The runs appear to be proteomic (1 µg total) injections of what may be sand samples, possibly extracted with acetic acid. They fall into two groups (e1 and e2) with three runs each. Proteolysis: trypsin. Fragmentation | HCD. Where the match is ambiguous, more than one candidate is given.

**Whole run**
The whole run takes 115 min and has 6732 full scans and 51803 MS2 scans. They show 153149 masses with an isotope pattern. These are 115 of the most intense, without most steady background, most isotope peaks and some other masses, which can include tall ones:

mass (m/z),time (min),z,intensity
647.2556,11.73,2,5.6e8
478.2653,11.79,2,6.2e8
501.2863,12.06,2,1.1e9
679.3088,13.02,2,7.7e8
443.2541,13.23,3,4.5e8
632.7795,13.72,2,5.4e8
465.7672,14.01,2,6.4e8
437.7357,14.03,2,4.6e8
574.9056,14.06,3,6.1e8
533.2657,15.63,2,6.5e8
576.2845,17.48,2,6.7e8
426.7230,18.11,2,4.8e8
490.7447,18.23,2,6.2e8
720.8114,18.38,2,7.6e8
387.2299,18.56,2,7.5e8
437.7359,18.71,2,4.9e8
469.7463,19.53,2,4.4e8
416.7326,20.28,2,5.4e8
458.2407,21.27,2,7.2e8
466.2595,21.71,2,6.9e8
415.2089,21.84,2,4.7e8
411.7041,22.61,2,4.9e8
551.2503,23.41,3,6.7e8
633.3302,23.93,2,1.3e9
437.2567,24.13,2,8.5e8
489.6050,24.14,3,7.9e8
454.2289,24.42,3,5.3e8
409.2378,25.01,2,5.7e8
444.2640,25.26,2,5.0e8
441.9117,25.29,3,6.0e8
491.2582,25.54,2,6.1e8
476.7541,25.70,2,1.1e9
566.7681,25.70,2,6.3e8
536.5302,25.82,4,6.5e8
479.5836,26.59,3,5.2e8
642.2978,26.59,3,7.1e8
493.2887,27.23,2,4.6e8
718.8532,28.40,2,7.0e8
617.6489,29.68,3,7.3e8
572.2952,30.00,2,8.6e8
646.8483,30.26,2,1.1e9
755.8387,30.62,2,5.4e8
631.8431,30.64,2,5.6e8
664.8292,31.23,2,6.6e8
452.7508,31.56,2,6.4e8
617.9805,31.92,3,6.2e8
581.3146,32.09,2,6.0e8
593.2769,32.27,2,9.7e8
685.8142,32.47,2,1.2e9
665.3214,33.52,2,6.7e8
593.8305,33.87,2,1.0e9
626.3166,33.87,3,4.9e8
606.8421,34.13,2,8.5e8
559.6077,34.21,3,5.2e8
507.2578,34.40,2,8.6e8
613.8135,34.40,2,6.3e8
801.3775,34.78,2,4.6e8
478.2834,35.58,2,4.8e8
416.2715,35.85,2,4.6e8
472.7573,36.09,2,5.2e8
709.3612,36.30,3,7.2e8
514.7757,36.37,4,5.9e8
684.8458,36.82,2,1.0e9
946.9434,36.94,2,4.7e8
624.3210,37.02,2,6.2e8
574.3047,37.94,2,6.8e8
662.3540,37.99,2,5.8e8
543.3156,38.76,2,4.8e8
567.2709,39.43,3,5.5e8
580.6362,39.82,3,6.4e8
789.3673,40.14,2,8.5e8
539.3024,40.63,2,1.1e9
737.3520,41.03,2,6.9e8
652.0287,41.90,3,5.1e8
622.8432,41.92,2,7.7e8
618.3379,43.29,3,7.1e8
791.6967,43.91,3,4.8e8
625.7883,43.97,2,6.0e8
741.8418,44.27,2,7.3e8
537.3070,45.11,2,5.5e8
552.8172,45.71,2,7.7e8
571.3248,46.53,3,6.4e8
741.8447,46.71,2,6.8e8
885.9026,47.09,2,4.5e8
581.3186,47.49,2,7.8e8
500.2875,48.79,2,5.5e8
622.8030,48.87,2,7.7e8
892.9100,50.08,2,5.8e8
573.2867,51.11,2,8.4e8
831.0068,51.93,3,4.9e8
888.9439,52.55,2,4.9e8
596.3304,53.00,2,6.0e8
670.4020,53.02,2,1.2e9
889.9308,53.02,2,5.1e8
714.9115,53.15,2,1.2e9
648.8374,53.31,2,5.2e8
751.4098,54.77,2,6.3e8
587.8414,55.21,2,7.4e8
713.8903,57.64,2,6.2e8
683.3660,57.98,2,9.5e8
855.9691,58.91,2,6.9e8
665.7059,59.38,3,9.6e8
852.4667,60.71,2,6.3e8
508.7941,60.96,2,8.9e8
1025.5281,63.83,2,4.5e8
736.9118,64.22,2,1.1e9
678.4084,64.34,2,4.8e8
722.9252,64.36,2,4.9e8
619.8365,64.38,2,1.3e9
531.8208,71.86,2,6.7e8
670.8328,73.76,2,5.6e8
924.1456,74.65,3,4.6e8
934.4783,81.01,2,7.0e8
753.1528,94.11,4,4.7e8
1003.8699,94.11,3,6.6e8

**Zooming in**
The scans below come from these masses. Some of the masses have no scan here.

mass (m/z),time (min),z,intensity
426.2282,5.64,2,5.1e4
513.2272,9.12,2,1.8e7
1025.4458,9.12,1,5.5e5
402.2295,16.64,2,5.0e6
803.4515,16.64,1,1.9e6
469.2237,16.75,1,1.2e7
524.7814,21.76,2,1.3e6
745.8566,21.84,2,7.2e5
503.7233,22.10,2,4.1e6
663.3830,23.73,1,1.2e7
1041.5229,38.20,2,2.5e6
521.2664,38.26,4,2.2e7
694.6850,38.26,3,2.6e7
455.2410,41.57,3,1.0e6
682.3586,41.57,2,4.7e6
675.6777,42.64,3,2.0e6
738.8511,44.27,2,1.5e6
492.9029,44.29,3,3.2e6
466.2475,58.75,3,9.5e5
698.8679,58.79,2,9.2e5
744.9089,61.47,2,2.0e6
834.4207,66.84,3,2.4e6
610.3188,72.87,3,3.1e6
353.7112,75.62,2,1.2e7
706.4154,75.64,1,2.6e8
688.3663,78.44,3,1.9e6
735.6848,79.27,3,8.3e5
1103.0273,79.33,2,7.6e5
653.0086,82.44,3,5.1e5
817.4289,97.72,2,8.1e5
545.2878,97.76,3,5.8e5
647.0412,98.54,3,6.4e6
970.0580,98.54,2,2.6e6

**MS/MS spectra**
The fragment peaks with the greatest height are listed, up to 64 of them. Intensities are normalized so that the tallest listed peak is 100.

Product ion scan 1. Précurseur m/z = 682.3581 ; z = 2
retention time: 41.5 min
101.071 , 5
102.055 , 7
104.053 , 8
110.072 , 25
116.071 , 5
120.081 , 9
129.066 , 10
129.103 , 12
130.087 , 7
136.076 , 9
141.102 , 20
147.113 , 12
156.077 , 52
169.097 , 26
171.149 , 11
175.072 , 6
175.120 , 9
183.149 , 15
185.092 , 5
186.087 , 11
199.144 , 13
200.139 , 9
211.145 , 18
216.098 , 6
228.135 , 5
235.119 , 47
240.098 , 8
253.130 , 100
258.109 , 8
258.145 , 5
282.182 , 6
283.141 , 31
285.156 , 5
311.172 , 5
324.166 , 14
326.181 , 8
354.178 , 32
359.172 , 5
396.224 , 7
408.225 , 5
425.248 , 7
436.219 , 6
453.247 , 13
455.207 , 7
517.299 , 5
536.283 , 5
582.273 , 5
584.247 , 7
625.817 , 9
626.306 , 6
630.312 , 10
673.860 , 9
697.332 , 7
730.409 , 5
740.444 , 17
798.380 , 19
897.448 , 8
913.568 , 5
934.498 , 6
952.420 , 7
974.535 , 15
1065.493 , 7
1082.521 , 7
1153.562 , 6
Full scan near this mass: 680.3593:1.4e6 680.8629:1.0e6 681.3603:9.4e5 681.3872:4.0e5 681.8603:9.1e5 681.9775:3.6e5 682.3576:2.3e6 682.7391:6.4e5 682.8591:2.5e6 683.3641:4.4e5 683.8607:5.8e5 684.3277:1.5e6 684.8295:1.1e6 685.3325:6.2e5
Top hit: IPANAVTIEMAPH
Conf.: secure, 99%
Next best: n/a
Assigned peaks: 156.077 -> y_1+, 253.130 -> y_2+, 324.166 -> y_3+, 455.207 -> y_4+, 584.247 -> y_5+, 697.332 -> y_6+, 798.380 -> y_7+, 897.448 -> y_8+, 1082.521 -> y_10+, 1153.562 -> y_11+, 625.817 -> y_12++, 211.145 -> b_2+, 282.182 -> b_3+, 396.224 -> b_4+, 235.119 -> y_2-H2O+, 1065.493 -> y_10-NH3+, 183.149 -> a_2+, 141.102 -> internal PA-CO, 169.097 -> internal PA, 186.087 -> internal AN, 283.141 -> internal PAN, 285.156 -> internal NAV, 354.178 -> internal PANA, 453.247 -> internal PANAV, 102.055 -> imm E, 104.053 -> imm M, 110.072 -> imm H

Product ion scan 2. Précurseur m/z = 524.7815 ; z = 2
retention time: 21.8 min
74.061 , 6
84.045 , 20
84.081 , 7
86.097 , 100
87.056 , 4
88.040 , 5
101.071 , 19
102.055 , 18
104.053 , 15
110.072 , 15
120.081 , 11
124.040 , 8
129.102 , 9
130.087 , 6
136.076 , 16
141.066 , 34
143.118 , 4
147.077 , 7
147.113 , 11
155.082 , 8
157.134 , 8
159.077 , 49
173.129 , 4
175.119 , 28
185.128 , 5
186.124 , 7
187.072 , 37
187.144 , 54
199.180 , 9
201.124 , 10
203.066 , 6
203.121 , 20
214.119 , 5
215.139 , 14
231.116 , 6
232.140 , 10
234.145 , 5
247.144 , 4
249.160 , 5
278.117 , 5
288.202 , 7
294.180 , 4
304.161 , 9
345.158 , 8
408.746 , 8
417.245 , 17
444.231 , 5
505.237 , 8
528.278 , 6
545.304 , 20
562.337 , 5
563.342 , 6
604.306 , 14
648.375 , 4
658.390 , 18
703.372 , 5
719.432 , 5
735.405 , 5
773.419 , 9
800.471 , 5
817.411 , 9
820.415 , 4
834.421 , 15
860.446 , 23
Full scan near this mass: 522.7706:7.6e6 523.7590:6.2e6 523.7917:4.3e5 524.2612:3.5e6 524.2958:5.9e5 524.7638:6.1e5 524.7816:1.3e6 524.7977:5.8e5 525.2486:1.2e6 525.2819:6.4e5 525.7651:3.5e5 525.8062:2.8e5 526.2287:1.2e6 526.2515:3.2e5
Top hit: TLAESVDVSK
Conf.: favoured, 70%
Next best: n/a
Assigned peaks: 147.113 -> y_1+, 234.145 -> y_2+, 834.421 -> y_8+, 215.139 -> b_2+, 129.102 -> y_1-H2O+, 130.087 -> y_1-NH3+, 74.061 -> a_1+, 187.144 -> a_2+, 84.045 -> imm E-H2O, 84.081 -> imm K-NH3, 86.097 -> imm L/I, 88.040 -> imm D, 102.055 -> imm E

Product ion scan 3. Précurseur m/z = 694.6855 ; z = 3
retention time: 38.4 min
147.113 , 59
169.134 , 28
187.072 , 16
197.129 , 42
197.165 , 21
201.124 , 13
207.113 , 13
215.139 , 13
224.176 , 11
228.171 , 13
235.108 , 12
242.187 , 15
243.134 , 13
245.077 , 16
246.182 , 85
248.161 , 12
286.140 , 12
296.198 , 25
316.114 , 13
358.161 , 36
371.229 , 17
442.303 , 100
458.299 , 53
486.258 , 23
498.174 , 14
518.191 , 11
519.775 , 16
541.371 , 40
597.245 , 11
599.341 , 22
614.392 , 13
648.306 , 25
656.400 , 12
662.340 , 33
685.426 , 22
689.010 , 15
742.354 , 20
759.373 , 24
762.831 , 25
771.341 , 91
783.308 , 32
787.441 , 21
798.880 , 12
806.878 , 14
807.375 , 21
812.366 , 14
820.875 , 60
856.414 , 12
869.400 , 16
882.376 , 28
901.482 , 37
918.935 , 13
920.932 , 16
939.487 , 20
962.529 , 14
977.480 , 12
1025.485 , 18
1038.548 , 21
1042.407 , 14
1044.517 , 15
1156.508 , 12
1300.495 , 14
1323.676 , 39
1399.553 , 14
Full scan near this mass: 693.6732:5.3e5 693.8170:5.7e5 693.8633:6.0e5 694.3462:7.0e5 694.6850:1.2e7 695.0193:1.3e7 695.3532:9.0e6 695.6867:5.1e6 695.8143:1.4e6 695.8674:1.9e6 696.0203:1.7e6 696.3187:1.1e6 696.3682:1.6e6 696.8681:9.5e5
Top hit: KLEDIC(+57.02)PSTHNMDVPVVK
Conf.: secure, 99%
Next best: n/a
Assigned peaks: 147.113 -> y_1+, 246.182 -> y_2+, 442.303 -> y_4+, 541.371 -> y_5+, 656.400 -> y_6+, 787.441 -> y_7+, 901.482 -> y_8+, 1038.548 -> y_9+, 519.775 -> y_9++, 1323.676 -> y_12+, 662.340 -> y_12++, 742.354 -> y_13++, 920.932 -> y_16++, 977.480 -> y_17++, 242.187 -> b_2+, 371.229 -> b_3+, 486.258 -> b_4+, 599.341 -> b_5+, 759.373 -> b_6+, 648.306 -> b_11++, 771.341 -> b_13++, 820.875 -> b_14++, 869.400 -> b_15++, 918.935 -> b_16++, 228.171 -> y_2-H2O+, 224.176 -> b_2-H2O+, 762.831 -> b_13-NH3++, 812.366 -> b_14-NH3++, 689.010 -> precursor-NH3+++, 169.134 -> internal VP-CO, 197.129 -> internal VP, 215.139 -> internal LE-CO, 243.134 -> internal LE, 245.077 -> internal ED, 286.140 -> internal PST, 296.198 -> internal VPV, 358.161 -> internal LED, 498.174 -> internal HNMD, 518.191 -> internal EDIC(+57.02)

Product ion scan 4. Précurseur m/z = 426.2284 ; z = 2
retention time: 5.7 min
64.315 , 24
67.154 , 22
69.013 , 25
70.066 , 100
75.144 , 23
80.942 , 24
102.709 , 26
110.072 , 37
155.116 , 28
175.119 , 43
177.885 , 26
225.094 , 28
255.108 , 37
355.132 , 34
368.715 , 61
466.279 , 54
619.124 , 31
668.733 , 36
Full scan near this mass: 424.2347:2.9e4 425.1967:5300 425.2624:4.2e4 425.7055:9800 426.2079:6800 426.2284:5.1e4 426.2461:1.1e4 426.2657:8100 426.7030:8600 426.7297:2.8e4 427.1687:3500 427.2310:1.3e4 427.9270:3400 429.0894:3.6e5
Top hit: no reliable match

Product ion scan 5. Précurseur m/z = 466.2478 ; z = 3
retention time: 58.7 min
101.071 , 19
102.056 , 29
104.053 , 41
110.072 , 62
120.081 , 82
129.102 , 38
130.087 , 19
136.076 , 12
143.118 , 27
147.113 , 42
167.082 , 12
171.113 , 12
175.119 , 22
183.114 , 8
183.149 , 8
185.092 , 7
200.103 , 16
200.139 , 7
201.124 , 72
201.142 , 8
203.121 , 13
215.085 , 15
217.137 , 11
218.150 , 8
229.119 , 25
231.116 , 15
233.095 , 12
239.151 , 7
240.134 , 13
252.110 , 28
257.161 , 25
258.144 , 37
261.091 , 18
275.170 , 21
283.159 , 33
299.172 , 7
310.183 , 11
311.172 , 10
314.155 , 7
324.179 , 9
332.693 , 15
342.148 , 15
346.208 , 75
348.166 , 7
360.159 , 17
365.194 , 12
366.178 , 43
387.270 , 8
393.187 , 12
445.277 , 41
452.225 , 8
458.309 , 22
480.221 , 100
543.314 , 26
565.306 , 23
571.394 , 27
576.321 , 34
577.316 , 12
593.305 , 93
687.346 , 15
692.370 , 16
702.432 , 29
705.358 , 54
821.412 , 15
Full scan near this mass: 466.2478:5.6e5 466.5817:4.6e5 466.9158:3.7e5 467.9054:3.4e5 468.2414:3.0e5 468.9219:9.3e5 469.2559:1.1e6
Top hit: DLHNLVEMVAQK
Conf.: secure, 99%
Next best: n/a
Assigned peaks: 147.113 -> y_1+, 275.170 -> y_2+, 346.208 -> y_3+, 445.277 -> y_4+, 576.321 -> y_5+, 705.358 -> y_6+, 229.119 -> b_2+, 366.178 -> b_3+, 480.221 -> b_4+, 593.305 -> b_5+, 692.370 -> b_6+, 821.412 -> b_7+, 129.102 -> y_1-H2O+, 130.087 -> y_1-NH3+, 257.161 -> y_2-H2O+, 258.144 -> y_2-NH3+, 687.346 -> y_6-H2O+, 348.166 -> b_3-H2O+, 201.124 -> a_2+, 452.225 -> a_4+, 565.306 -> a_5+, 143.118 -> internal VA-CO, 171.113 -> internal VA, 200.103 -> internal AQ, 203.121 -> internal MV-CO, 231.116 -> internal MV, 233.095 -> internal EM-CO, 252.110 -> internal HN, 261.091 -> internal EM, 299.172 -> internal VAQ, 342.148 -> internal VEM-H2O, 360.159 -> internal VEM, 365.194 -> internal LHN, 101.071 -> imm Q, 102.056 -> imm E, 104.053 -> imm M, 110.072 -> imm H

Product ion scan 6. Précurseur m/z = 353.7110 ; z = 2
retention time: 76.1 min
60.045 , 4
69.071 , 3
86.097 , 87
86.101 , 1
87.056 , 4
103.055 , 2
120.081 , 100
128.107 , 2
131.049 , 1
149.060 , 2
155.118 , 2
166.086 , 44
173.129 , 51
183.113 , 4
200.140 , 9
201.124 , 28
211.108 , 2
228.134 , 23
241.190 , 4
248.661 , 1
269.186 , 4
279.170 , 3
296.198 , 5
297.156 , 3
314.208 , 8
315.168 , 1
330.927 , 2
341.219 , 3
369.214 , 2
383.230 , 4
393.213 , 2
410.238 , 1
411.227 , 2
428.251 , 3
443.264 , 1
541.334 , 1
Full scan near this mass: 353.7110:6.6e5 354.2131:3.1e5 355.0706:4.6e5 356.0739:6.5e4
Top hit: GAVSILF
Conf.: probable, 90%
Next best: n/a
Assigned peaks: 166.086 -> y_1+, 279.170 -> y_2+, 228.134 -> b_3+, 315.168 -> b_4+, 428.251 -> b_5+, 541.334 -> b_6+, 297.156 -> b_4-H2O+, 410.238 -> b_5-H2O+, 200.140 -> a_3+, 173.129 -> internal SI-CO, 183.113 -> internal SI-H2O, 201.124 -> internal SI, 296.198 -> internal SIL-H2O, 314.208 -> internal SIL, 60.045 -> imm S, 86.097 -> imm L/I, 120.081 -> imm F

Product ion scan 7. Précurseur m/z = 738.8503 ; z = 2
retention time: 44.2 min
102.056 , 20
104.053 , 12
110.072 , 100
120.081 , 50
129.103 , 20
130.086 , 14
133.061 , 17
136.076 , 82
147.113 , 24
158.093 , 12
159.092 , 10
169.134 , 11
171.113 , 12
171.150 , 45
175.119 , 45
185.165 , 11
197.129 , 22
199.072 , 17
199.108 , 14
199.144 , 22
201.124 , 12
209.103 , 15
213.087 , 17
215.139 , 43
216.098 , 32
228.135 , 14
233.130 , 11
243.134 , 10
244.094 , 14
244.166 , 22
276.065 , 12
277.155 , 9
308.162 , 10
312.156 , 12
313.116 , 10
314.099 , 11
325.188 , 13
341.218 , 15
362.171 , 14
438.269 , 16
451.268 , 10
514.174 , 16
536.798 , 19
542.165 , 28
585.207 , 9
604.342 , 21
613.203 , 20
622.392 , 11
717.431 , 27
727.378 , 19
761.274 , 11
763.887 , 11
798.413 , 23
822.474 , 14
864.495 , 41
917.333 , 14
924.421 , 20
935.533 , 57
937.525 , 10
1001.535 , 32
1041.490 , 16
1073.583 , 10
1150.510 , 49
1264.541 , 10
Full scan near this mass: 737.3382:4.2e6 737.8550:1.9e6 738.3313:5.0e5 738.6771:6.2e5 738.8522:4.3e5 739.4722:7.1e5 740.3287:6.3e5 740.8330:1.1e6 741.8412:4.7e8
Top hit: DC(+57.02)EHAFINTLTR
Conf.: secure, 99%
Next best: n/a
Assigned peaks: 175.119 -> y_1+, 604.342 -> y_5+, 717.431 -> y_6+, 864.495 -> y_7+, 935.533 -> y_8+, 536.798 -> y_9++, 276.065 -> b_2+, 542.165 -> b_4+, 613.203 -> b_5+, 158.093 -> y_1-NH3+, 514.174 -> a_4+, 585.207 -> a_5+, 102.056 -> imm E, 110.072 -> imm H, 120.081 -> imm F

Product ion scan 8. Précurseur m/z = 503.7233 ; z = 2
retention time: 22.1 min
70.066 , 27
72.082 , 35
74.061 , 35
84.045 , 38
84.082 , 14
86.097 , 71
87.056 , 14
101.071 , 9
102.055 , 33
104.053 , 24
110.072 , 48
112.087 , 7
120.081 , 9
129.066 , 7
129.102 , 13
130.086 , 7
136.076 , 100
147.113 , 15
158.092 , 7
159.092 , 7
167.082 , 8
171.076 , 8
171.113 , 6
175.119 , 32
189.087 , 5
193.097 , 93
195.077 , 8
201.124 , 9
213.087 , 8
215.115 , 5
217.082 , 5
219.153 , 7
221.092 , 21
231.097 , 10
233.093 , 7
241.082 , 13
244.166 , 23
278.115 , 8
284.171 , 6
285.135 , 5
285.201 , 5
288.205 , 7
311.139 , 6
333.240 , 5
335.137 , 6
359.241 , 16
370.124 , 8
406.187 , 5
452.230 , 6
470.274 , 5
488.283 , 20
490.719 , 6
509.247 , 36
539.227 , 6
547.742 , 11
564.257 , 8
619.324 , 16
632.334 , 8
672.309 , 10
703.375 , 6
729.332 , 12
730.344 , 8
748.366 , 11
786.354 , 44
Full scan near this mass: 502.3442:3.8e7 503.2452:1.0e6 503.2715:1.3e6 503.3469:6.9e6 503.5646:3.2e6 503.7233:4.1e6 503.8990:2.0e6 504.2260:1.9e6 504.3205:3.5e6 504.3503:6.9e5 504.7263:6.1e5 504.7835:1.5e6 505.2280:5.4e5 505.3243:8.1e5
Top hit: GYGGYGGYGR
Conf.: secure, 99%
Next best: n/a
Assigned peaks: 175.119 -> y_1+, 452.230 -> y_4+, 509.247 -> y_5+, 672.309 -> y_6+, 729.332 -> y_7+, 786.354 -> y_8+, 221.092 -> b_2+, 278.115 -> b_3+, 335.137 -> b_4+, 158.092 -> y_1-NH3+, 215.115 -> y_2-NH3+, 193.097 -> a_2+, 112.087 -> imm R-NH3, 136.076 -> imm Y
Looks chimeric with: EEEMEALR, 2+, precursor 503.73. Ions: 288.205 -> y_2+, 359.241 -> y_3+, 488.283 -> y_4+, 619.324 -> y_5+, 748.366 -> y_6+

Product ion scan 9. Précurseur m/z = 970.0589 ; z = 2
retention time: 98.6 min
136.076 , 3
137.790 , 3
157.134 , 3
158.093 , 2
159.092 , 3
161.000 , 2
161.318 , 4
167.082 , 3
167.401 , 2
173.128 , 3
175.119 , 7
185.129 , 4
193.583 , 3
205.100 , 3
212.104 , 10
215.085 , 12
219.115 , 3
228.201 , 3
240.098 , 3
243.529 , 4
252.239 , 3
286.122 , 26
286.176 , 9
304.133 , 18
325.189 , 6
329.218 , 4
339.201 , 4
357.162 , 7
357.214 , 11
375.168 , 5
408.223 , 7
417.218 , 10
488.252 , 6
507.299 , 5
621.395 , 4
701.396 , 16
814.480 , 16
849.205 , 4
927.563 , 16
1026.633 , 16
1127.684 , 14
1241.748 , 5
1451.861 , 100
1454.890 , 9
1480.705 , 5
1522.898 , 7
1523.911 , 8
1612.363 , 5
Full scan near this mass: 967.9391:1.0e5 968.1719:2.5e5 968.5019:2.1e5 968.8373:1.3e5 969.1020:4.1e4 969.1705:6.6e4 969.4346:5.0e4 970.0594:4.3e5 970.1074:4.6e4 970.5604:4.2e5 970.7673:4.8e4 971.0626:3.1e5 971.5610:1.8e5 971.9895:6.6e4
Top hit: MTALAPNLTVLLGELVGAR
Conf.: secure, 99%
Next best: n/a
Assigned peaks: 175.119 -> y_1+, 701.396 -> y_7+, 814.480 -> y_8+, 927.563 -> y_9+, 1026.633 -> y_10+, 1127.684 -> y_11+, 1451.861 -> y_14+, 1522.898 -> y_15+, 304.133 -> b_3+, 417.218 -> b_4+, 488.252 -> b_5+, 158.093 -> y_1-NH3+, 215.085 -> b_2-H2O+, 286.122 -> b_3-H2O+, 205.100 -> a_2+, 157.134 -> internal AL-CO, 185.129 -> internal AL, 212.104 -> internal PN, 286.176 -> internal TAL, 325.189 -> internal PNL, 357.214 -> internal TALA, 1523.911 -> y_15+ M+1

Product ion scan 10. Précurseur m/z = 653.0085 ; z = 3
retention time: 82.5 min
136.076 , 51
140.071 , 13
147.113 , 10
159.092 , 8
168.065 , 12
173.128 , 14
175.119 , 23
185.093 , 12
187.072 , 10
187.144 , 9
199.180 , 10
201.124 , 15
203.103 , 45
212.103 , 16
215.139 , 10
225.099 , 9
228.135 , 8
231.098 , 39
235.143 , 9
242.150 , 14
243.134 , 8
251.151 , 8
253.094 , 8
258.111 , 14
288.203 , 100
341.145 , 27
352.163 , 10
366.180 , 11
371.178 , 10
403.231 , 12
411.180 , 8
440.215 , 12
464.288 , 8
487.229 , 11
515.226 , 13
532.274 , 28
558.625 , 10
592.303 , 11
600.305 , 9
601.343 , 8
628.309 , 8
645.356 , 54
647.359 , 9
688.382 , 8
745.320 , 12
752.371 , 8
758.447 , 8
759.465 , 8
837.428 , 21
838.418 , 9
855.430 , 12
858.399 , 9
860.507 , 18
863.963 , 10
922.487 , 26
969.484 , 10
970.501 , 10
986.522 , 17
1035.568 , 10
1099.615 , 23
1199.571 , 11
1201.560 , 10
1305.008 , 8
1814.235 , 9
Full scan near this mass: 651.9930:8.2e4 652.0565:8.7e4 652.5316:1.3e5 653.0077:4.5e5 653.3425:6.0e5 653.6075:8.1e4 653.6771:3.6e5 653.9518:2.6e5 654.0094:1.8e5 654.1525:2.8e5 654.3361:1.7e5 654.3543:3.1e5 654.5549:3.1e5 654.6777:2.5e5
Top hit: TEYVDHILNNLLEDIR
Conf.: secure, 99%
Next best: n/a
Assigned peaks: 175.119 -> y_1+, 288.203 -> y_2+, 403.231 -> y_3+, 532.274 -> y_4+, 645.356 -> y_5+, 758.447 -> y_6+, 986.522 -> y_8+, 1099.615 -> y_9+, 863.963 -> y_14++, 231.098 -> b_2+, 745.320 -> b_6+, 858.399 -> b_7+, 1199.571 -> b_10+, 203.103 -> a_2+, 215.139 -> internal LE-CO, 225.099 -> internal DH-CO, 228.135 -> internal LN, 243.134 -> internal LE, 251.151 -> internal HI, 253.094 -> internal DH, 352.163 -> internal VDH, 366.180 -> internal DHI, 515.226 -> internal YVDH, 136.076 -> imm Y

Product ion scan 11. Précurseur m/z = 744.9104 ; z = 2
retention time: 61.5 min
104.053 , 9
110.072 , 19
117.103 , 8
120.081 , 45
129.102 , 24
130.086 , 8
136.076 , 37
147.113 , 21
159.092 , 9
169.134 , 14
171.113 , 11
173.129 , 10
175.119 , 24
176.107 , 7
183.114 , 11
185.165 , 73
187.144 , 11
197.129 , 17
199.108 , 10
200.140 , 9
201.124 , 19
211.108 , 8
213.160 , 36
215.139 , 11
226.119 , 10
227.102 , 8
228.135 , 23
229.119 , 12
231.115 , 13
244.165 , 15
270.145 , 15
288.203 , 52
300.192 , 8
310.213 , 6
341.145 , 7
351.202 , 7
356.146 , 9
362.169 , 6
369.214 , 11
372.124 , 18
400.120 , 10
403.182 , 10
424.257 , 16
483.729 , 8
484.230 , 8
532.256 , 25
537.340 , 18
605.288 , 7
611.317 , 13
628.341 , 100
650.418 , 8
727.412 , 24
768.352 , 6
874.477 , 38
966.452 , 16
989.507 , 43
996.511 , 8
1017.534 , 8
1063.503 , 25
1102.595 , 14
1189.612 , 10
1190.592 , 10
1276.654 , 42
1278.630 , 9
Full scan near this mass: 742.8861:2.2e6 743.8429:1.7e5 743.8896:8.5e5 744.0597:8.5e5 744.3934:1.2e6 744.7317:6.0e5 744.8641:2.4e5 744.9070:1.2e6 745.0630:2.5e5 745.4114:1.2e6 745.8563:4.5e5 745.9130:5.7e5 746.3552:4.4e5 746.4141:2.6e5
Top hit: VISSLDFVPQDLR
Conf.: secure, 99%
Next best: n/a
Assigned peaks: 175.119 -> y_1+, 288.203 -> y_2+, 628.341 -> y_5+, 727.412 -> y_6+, 874.477 -> y_7+, 989.507 -> y_8+, 1102.595 -> y_9+, 1189.612 -> y_10+, 1276.654 -> y_11+, 213.160 -> b_2+, 300.192 -> b_3+, 611.317 -> y_5-NH3+, 369.214 -> b_4-H2O+, 185.165 -> a_2+, 169.134 -> internal VP-CO, 173.129 -> internal IS-CO, 183.114 -> internal IS-H2O, 197.129 -> internal VP, 201.124 -> internal IS, 226.119 -> internal PQ, 229.119 -> internal LD, 341.145 -> internal PQD, 362.169 -> internal DFV, 403.182 -> internal SSLD, 120.081 -> imm F

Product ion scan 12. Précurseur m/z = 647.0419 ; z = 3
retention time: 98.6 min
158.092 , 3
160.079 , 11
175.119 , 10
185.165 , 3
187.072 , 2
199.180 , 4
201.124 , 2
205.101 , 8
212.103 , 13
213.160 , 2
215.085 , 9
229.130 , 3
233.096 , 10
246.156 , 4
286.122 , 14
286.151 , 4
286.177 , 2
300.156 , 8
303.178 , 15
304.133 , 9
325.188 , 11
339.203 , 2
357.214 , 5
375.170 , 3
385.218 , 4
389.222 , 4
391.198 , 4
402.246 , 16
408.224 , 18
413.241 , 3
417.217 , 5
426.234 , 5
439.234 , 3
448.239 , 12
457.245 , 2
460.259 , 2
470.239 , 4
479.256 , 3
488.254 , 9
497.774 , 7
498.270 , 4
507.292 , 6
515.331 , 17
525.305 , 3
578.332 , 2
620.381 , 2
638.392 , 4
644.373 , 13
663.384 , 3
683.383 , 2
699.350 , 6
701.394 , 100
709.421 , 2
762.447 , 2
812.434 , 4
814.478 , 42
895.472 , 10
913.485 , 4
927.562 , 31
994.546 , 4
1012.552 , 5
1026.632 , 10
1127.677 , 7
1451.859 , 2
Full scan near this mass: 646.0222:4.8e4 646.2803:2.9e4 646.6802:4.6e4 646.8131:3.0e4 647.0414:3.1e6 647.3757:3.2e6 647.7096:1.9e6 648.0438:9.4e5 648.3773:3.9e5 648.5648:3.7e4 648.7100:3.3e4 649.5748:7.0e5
The same neutral mass as scan 9, at another charge and at about the same time. Shared peaks include that scan's b_5+, y_1+, y_7+, y_8+, y_9+, y_10+, y_11+ and y_14+.
Top hit: MTALAPNLTVLLGELVGAR
Conf.: secure, 99%
Next best: n/a
Assigned peaks: 175.119 -> y_1+, 246.156 -> y_2+, 303.178 -> y_3+, 402.246 -> y_4+, 515.331 -> y_5+, 644.373 -> y_6+, 701.394 -> y_7+, 814.478 -> y_8+, 927.562 -> y_9+, 1026.632 -> y_10+, 1127.677 -> y_11+, 1451.859 -> y_14+, 233.096 -> b_2+, 304.133 -> b_3+, 417.217 -> b_4+, 488.254 -> b_5+, 699.350 -> b_7+, 812.434 -> b_8+, 913.485 -> b_9+, 1012.552 -> b_10+, 158.092 -> y_1-NH3+, 229.130 -> y_2-NH3+, 286.151 -> y_3-NH3+, 385.218 -> y_4-NH3+, 683.383 -> y_7-H2O+, 215.085 -> b_2-H2O+, 286.122 -> b_3-H2O+, 470.239 -> b_5-H2O+, 895.472 -> b_9-H2O+, 994.546 -> b_10-H2O+, 205.101 -> a_2+, 389.222 -> a_4+, 460.259 -> a_5+, 185.165 -> internal VL-CO, 187.072 -> internal GE, 201.124 -> internal TV, 212.103 -> internal PN, 213.160 -> internal VL, 286.177 -> internal TAL, 300.156 -> internal LGE, 325.188 -> internal PNL, 357.214 -> internal TALA, 413.241 -> internal LLGE, 426.234 -> internal PNLT, 525.305 -> internal PNLTV, 638.392 -> internal PNLTVL

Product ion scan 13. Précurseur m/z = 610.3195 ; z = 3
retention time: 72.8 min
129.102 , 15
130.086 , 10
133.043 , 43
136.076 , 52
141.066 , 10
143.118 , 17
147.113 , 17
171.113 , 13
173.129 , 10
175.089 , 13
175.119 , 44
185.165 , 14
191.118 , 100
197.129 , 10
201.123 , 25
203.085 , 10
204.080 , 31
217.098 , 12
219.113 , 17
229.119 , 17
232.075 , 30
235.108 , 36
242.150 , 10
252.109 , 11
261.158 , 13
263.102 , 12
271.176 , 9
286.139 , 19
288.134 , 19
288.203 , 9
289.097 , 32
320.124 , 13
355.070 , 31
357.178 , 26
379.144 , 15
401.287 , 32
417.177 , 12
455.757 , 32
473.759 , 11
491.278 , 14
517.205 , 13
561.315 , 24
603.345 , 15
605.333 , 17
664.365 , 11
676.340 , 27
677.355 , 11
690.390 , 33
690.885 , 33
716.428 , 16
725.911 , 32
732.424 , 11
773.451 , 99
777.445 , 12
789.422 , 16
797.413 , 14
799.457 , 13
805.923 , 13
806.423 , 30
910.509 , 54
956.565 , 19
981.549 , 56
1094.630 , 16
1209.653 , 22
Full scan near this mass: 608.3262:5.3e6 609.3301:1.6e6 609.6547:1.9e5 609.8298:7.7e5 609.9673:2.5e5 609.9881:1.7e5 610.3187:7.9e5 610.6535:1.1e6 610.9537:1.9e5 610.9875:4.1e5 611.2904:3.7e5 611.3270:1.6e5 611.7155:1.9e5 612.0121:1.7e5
Top hit: AFC(+57.02)AGIDIAHGLSDILR
Conf.: secure, 99%
Next best: n/a
Assigned peaks: 175.119 -> y_1+, 288.203 -> y_2+, 401.287 -> y_3+, 603.345 -> y_5+, 716.428 -> y_6+, 773.451 -> y_7+, 910.509 -> y_8+, 455.757 -> y_8++, 981.549 -> y_9+, 491.278 -> y_9++, 1094.630 -> y_10+, 1209.653 -> y_11+, 605.333 -> y_11++, 690.390 -> y_13++, 725.911 -> y_14++, 805.923 -> y_15++, 219.113 -> b_2+, 379.144 -> b_3+, 271.176 -> y_2-NH3+, 797.413 -> y_15-NH3++, 191.118 -> a_2+, 143.118 -> internal GI-CO, 171.113 -> internal GI, 173.129 -> internal LS-CO, 201.123 -> internal LS, 204.080 -> internal C(+57.02)A-CO, 229.119 -> internal ID, 232.075 -> internal C(+57.02)A, 242.150 -> internal AGI, 286.139 -> internal GID, 289.097 -> internal C(+57.02)AG, 357.178 -> internal AGID, 133.043 -> imm C(cam), 690.885 -> y_13++ M+1

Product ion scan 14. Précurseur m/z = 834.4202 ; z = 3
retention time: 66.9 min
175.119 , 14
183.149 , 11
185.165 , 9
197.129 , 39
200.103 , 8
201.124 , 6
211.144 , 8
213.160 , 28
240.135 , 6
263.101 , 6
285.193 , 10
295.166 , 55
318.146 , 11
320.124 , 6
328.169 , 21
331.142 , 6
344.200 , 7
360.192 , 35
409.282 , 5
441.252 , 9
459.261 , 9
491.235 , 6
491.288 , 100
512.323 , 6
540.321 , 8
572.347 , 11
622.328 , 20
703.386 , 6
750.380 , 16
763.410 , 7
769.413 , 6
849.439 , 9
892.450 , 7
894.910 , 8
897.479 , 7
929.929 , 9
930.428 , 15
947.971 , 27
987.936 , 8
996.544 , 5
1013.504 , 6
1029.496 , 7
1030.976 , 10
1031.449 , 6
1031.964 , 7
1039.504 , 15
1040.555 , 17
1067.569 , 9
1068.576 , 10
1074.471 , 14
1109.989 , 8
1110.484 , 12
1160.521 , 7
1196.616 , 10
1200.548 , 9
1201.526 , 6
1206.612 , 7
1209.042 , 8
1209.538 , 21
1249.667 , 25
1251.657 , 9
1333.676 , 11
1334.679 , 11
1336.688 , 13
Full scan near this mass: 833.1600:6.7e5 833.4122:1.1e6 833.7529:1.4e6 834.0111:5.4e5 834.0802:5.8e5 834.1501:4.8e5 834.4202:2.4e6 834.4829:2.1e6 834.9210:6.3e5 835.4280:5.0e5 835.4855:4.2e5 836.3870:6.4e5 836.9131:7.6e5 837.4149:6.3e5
Top hit: AAGIEYPGYMIHEAVQWSAIHR selected as M+2
Conf.: probable, 90%
Next best: n/a
Assigned peaks: 175.119 -> y_1+, 769.413 -> y_6+, 897.479 -> y_7+, 996.544 -> y_8+, 1067.569 -> y_9+, 1196.616 -> y_10+, 1333.676 -> y_11+, 947.971 -> y_16++, 1029.496 -> y_17++, 200.103 -> b_3+, 1068.576 -> y_9+ M+1, 1334.679 -> y_11+ M+1

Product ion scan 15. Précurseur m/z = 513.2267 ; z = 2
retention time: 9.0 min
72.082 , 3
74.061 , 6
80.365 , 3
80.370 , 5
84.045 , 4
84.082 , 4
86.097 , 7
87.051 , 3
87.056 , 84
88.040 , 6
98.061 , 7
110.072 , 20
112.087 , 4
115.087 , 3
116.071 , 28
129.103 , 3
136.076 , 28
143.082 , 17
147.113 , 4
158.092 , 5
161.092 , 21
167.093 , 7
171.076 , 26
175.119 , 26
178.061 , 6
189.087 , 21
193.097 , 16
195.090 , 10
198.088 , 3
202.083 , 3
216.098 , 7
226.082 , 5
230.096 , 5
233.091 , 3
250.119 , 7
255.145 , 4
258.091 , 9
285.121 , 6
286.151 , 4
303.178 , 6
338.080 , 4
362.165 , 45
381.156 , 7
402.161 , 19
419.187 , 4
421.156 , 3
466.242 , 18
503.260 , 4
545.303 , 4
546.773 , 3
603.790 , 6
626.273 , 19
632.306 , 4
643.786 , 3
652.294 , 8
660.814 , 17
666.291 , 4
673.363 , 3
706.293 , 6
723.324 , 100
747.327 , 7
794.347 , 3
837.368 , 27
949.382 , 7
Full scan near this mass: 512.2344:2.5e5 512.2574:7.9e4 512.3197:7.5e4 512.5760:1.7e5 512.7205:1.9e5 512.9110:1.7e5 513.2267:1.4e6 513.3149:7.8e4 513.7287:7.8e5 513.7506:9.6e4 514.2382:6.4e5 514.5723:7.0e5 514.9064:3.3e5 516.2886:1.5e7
Top hit: STNPC(+57.02)YQR
Conf.: secure, 99%
Next best: n/a
Assigned peaks: 175.119 -> y_1+, 303.178 -> y_2+, 466.242 -> y_3+, 626.273 -> y_4+, 723.324 -> y_5+, 362.165 -> y_5++, 837.368 -> y_6+, 419.187 -> y_6++, 189.087 -> b_2+, 158.092 -> y_1-NH3+, 286.151 -> y_2-NH3+, 706.293 -> y_5-NH3+, 171.076 -> b_2-H2O+, 285.121 -> b_3-H2O+, 161.092 -> a_2+, 198.088 -> internal TN-H2O, 216.098 -> internal TN, 230.096 -> internal PC(+57.02)-CO, 258.091 -> internal PC(+57.02), 421.156 -> internal PC(+57.02)Y, 74.061 -> imm T, 84.045 -> imm Q-NH3, 87.056 -> imm N, 112.087 -> imm R-NH3, 136.076 -> imm Y

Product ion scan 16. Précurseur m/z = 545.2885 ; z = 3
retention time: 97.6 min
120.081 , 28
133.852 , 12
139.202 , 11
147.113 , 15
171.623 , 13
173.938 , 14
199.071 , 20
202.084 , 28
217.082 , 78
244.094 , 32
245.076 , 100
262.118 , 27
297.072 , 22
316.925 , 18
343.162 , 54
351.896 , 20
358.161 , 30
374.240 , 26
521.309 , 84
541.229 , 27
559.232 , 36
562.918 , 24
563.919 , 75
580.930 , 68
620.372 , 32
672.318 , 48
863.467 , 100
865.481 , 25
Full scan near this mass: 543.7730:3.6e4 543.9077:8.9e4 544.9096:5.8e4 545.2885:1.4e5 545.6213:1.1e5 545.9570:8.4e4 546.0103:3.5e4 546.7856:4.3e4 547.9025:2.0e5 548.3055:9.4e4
Top hit: DELSNLVNEVFNLK
Conf.: secure, 99%
Next best: n/a
Assigned peaks: 147.113 -> y_1+, 374.240 -> y_3+, 521.309 -> y_4+, 620.372 -> y_5+, 863.467 -> y_7+, 245.076 -> b_2+, 358.161 -> b_3+, 559.232 -> b_5+, 672.318 -> b_6+, 541.229 -> b_5-H2O+, 217.082 -> a_2+, 202.084 -> internal SN, 244.094 -> internal NE, 262.118 -> internal FN, 343.162 -> internal VNE, 120.081 -> imm F

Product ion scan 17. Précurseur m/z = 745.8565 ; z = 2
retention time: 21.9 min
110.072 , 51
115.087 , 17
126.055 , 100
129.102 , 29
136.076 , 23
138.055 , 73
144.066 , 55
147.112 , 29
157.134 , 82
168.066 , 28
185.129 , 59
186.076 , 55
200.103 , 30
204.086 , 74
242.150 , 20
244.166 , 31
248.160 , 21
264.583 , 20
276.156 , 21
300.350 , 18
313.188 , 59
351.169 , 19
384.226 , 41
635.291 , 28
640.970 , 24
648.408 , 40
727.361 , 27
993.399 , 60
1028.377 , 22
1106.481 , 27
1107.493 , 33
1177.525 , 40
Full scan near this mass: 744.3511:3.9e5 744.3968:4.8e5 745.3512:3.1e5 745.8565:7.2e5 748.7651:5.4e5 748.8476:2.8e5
Top hit: not identified

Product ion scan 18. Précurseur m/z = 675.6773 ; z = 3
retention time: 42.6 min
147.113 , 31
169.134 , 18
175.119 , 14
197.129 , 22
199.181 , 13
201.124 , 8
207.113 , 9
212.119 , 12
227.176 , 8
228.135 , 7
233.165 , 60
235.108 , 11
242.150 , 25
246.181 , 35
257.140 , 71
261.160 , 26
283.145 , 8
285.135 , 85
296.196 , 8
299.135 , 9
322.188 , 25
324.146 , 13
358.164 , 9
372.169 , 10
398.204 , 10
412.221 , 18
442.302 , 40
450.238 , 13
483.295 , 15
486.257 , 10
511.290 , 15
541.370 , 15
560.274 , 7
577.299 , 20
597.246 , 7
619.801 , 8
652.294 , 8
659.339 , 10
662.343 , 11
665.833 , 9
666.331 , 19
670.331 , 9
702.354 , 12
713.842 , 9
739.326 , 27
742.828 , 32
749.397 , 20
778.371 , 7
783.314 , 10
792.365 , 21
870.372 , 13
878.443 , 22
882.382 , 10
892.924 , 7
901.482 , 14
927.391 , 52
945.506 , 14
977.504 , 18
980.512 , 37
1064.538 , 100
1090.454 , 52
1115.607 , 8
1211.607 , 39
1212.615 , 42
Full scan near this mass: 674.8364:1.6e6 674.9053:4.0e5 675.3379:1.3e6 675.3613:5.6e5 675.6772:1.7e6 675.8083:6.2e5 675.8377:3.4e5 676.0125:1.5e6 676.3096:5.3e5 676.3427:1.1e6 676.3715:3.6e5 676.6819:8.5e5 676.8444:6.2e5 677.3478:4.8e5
Against scan 3, the neutral mass is about 57.02 Da lighter. Recurring here: that scan's b_4+, y_1+, y_2+, y_4+, y_5+, y_8+ and y_12++. Moved by the same mass, divided by the ion's charge: that scan's b_6+ to 702.354, b_11++ to 619.801, b_13++ to 742.828, b_14++ to 792.365, y_13++ to 713.842.
Top hit: KLEDICPSTHNMDVPVVK
Conf.: secure, 99%
Next best: n/a
Assigned peaks: 147.113 -> y_1+, 246.181 -> y_2+, 442.302 -> y_4+, 541.370 -> y_5+, 901.482 -> y_8+, 662.343 -> y_12++, 713.842 -> y_13++, 486.257 -> b_4+, 702.354 -> b_6+, 619.801 -> b_11++, 742.828 -> b_13++, 792.365 -> b_14++

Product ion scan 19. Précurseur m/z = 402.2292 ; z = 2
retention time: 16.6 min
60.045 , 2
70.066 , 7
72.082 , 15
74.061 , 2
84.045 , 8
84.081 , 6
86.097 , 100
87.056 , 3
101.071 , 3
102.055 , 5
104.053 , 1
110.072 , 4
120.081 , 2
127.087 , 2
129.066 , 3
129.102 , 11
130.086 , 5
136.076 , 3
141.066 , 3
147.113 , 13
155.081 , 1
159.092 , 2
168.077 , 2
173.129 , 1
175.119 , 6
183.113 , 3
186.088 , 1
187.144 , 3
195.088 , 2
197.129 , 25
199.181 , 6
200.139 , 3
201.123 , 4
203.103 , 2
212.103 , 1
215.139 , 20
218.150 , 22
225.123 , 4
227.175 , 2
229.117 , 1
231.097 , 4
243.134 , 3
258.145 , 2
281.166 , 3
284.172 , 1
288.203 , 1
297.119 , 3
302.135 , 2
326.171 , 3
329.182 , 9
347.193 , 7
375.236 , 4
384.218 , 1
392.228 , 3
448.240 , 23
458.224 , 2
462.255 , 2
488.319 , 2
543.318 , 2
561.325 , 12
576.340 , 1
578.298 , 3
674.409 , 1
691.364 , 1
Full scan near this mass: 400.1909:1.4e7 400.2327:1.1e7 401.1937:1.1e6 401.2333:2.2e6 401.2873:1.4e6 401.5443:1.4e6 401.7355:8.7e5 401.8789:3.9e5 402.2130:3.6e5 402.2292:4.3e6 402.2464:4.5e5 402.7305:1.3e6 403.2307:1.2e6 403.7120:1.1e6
Top hit: ELLTEAK
Conf.: secure, 99%
Next best: n/a
Assigned peaks: 147.113 -> y_1+, 218.150 -> y_2+, 347.193 -> y_3+, 448.240 -> y_4+, 561.325 -> y_5+, 281.166 -> y_5++, 674.409 -> y_6+, 243.134 -> b_2+, 129.102 -> y_1-H2O+, 130.086 -> y_1-NH3+, 200.139 -> y_2-H2O+, 201.123 -> y_2-NH3+, 329.182 -> y_3-H2O+, 543.318 -> y_5-H2O+, 225.123 -> b_2-H2O+, 102.055 -> a_1+, 215.139 -> a_2+, 199.181 -> internal LL-CO, 203.103 -> internal TE-CO, 227.175 -> internal LL, 231.097 -> internal TE, 302.135 -> internal TEA, 74.061 -> imm T, 84.045 -> imm E-H2O, 84.081 -> imm K-NH3, 86.097 -> imm L/I

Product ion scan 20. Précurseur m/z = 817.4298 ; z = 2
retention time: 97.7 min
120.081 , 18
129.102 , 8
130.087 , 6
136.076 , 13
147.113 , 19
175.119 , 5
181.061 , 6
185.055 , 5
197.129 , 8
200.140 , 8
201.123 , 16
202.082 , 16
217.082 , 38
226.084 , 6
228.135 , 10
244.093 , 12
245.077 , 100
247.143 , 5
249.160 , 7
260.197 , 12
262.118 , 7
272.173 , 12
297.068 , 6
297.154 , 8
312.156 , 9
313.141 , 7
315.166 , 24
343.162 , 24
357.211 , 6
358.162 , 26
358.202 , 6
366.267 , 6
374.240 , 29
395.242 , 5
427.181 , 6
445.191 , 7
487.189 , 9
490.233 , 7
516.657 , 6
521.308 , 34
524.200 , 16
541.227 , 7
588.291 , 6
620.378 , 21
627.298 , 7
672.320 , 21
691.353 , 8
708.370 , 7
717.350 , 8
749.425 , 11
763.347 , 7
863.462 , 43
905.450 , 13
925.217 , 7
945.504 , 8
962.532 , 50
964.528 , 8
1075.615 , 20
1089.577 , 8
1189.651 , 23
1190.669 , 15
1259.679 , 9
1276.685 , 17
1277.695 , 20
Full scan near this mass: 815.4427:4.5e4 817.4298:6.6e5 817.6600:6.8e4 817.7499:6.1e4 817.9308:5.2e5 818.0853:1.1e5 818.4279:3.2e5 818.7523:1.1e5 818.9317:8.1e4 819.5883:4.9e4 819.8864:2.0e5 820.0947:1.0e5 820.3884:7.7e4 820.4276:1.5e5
Same neutral mass as scan 16, in a different charge state and at about the same time. Recurring here: scan 16's b_2+, b_3+, b_6+, y_1+, y_3+, y_4+, y_5+ and y_7+.
Top hit: DELSNLVNEVFNLK
Conf.: secure, 99%
Next best: n/a
Assigned peaks: 147.113 -> y_1+, 260.197 -> y_2+, 374.240 -> y_3+, 521.308 -> y_4+, 620.378 -> y_5+, 749.425 -> y_6+, 863.462 -> y_7+, 962.532 -> y_8+, 1075.615 -> y_9+, 1189.651 -> y_10+, 1276.685 -> y_11+, 245.077 -> b_2+, 358.162 -> b_3+, 445.191 -> b_4+, 672.320 -> b_6+, 129.102 -> y_1-H2O+, 130.087 -> y_1-NH3+, 357.211 -> y_3-NH3+, 945.504 -> y_8-NH3+, 427.181 -> b_4-H2O+, 541.227 -> b_5-H2O+, 217.082 -> a_2+, 200.140 -> internal NL-CO, 201.123 -> internal LS, 202.082 -> internal SN, 226.084 -> internal NE-H2O, 228.135 -> internal NL, 244.093 -> internal NE, 247.143 -> internal VF, 262.118 -> internal FN, 297.154 -> internal LSN-H2O, 315.166 -> internal LSN, 343.162 -> internal VNE, 490.233 -> internal NEVF, 120.081 -> imm F, 1277.695 -> y_11+ M+1

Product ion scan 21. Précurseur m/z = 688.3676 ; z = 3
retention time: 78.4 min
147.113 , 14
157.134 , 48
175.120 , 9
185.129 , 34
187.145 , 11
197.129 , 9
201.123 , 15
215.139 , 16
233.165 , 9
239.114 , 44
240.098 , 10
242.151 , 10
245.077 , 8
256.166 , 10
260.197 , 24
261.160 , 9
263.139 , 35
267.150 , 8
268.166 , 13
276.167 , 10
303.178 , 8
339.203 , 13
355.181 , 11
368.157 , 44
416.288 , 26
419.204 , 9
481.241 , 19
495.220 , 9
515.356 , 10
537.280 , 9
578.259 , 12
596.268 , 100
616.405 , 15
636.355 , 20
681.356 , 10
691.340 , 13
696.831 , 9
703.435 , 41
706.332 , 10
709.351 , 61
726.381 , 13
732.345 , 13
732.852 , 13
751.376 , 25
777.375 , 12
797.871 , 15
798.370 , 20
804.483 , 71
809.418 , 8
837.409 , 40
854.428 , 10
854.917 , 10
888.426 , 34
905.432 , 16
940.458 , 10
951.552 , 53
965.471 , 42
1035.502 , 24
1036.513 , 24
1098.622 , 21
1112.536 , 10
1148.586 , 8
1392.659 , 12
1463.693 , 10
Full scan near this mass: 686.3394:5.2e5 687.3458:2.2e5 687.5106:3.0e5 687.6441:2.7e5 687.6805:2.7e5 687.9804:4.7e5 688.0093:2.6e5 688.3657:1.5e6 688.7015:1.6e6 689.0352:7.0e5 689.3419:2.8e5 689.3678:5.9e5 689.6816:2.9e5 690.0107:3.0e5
Top hit: THEIDLQQFFTSTVGVLK
Conf.: secure, 99%
Next best: n/a
Assigned peaks: 147.113 -> y_1+, 260.197 -> y_2+, 416.288 -> y_4+, 515.356 -> y_5+, 616.405 -> y_6+, 703.435 -> y_7+, 804.483 -> y_8+, 951.552 -> y_9+, 1098.622 -> y_10+, 239.114 -> b_2+, 368.157 -> b_3+, 481.241 -> b_4+, 596.268 -> b_5+, 709.351 -> b_6+, 355.181 -> b_6++, 837.409 -> b_7+, 965.471 -> b_8+, 1112.536 -> b_9+, 578.259 -> b_5-H2O+, 691.340 -> b_6-H2O+, 681.356 -> a_6+, 809.418 -> a_7+, 201.123 -> internal TV, 242.151 -> internal LQ, 495.220 -> internal HEID
Looks chimeric with: AIATLMADEIFHDVAYGAR, 3+, precursor 688.67. Ions: 175.120 -> y_1+, 185.129 -> b_2+, 256.166 -> b_3+, 303.178 -> y_3+, 537.280 -> y_5+, 751.376 -> y_7+, 1035.502 -> y_9+, 1148.586 -> y_10+, 1392.659 -> y_12+, 1463.693 -> y_13+

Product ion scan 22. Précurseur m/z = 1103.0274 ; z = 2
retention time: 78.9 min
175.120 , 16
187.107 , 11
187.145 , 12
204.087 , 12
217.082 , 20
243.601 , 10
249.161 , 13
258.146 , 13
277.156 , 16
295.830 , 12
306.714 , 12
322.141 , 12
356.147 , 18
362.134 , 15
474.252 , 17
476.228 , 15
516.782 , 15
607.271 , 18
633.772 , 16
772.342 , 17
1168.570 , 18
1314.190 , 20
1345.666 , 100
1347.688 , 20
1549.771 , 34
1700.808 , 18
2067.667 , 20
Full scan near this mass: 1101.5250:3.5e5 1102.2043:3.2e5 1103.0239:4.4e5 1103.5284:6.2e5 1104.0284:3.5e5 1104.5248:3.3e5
Top hit: LYDTYGFPADLTQLMAEEK
Conf.: probable, 90%
Next best: n/a
Assigned peaks: 476.228 -> y_4+, 607.271 -> y_5+, 1345.666 -> y_12+, 1549.771 -> y_14+, 277.156 -> b_2+, 258.146 -> y_2-H2O+, 249.161 -> a_2+, 217.082 -> internal DT, 322.141 -> internal TYG

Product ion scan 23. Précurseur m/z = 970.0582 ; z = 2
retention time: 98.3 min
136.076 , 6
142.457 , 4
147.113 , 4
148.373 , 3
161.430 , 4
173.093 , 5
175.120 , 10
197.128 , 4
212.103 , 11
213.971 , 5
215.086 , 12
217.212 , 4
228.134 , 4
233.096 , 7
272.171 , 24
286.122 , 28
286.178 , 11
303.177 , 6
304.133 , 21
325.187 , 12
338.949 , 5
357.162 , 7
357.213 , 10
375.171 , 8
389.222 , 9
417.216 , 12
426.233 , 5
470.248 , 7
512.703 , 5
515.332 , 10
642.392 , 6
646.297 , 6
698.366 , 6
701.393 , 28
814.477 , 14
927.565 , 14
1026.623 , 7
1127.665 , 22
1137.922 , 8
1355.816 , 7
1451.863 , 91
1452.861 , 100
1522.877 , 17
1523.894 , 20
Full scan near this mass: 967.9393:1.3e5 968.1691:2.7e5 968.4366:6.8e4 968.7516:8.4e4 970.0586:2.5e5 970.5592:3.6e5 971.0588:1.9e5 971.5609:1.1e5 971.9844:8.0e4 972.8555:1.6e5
Same precursor as scan 9 and at about the same time. Recurring here: scan 9's y_1+, y_7+, y_8+, y_9+, y_10+, y_11+, y_14+ and y_15+.
Top hit: MTALAPNLTVLLGELVGAR
Conf.: secure, 99%
Next best: n/a
Assigned peaks: 175.120 -> y_1+, 303.177 -> y_3+, 515.332 -> y_5+, 701.393 -> y_7+, 814.477 -> y_8+, 927.565 -> y_9+, 1026.623 -> y_10+, 1127.665 -> y_11+, 1451.863 -> y_14+, 1522.877 -> y_15+, 233.096 -> b_2+, 304.133 -> b_3+, 417.216 -> b_4+, 215.086 -> b_2-H2O+, 286.122 -> b_3-H2O+, 470.248 -> b_5-H2O+, 389.222 -> a_4+, 173.093 -> internal TA, 212.103 -> internal PN, 228.134 -> internal NL, 286.178 -> internal TAL, 325.187 -> internal PNL, 357.213 -> internal TALA, 426.233 -> internal PNLT, 1452.861 -> y_14+ M+1

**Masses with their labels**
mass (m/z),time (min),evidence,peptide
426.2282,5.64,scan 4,unknown
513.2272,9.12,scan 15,STNPC(+57.02)YQR
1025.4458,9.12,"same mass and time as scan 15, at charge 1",STNPC(+57.02)YQR
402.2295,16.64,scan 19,ELLTEAK
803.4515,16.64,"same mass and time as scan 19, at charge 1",ELLTEAK
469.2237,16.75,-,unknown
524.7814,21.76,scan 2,TLAESVDVSK (uncertain)
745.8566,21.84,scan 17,unknown
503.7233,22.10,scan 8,GYGGYGGYGR
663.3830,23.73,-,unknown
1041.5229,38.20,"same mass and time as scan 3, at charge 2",KLEDIC(+57.02)PSTHNMDVPVVK
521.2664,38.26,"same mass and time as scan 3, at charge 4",KLEDIC(+57.02)PSTHNMDVPVVK
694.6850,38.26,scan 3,KLEDIC(+57.02)PSTHNMDVPVVK
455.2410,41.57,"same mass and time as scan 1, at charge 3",IPANAVTIEMAPH
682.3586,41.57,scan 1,IPANAVTIEMAPH
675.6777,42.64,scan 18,KLEDICPSTHNMDVPVVK
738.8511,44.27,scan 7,DC(+57.02)EHAFINTLTR
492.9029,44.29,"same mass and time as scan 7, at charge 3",DC(+57.02)EHAFINTLTR
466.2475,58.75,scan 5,DLHNLVEMVAQK
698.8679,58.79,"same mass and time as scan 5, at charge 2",DLHNLVEMVAQK
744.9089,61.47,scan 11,VISSLDFVPQDLR
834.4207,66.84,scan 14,AAGIEYPGYMIHEAVQWSAIHR selected as M+2
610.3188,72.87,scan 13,AFC(+57.02)AGIDIAHGLSDILR
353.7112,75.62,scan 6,GAVSILF
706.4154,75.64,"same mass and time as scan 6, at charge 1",GAVSILF
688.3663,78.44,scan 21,THEIDLQQFFTSTVGVLK
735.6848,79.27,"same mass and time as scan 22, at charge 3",LYDTYGFPADLTQLMAEEK
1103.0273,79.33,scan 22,LYDTYGFPADLTQLMAEEK
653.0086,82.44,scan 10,TEYVDHILNNLLEDIR
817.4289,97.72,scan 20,DELSNLVNEVFNLK
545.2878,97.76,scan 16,DELSNLVNEVFNLK
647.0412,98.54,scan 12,MTALAPNLTVLLGELVGAR
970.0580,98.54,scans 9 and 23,MTALAPNLTVLLGELVGAR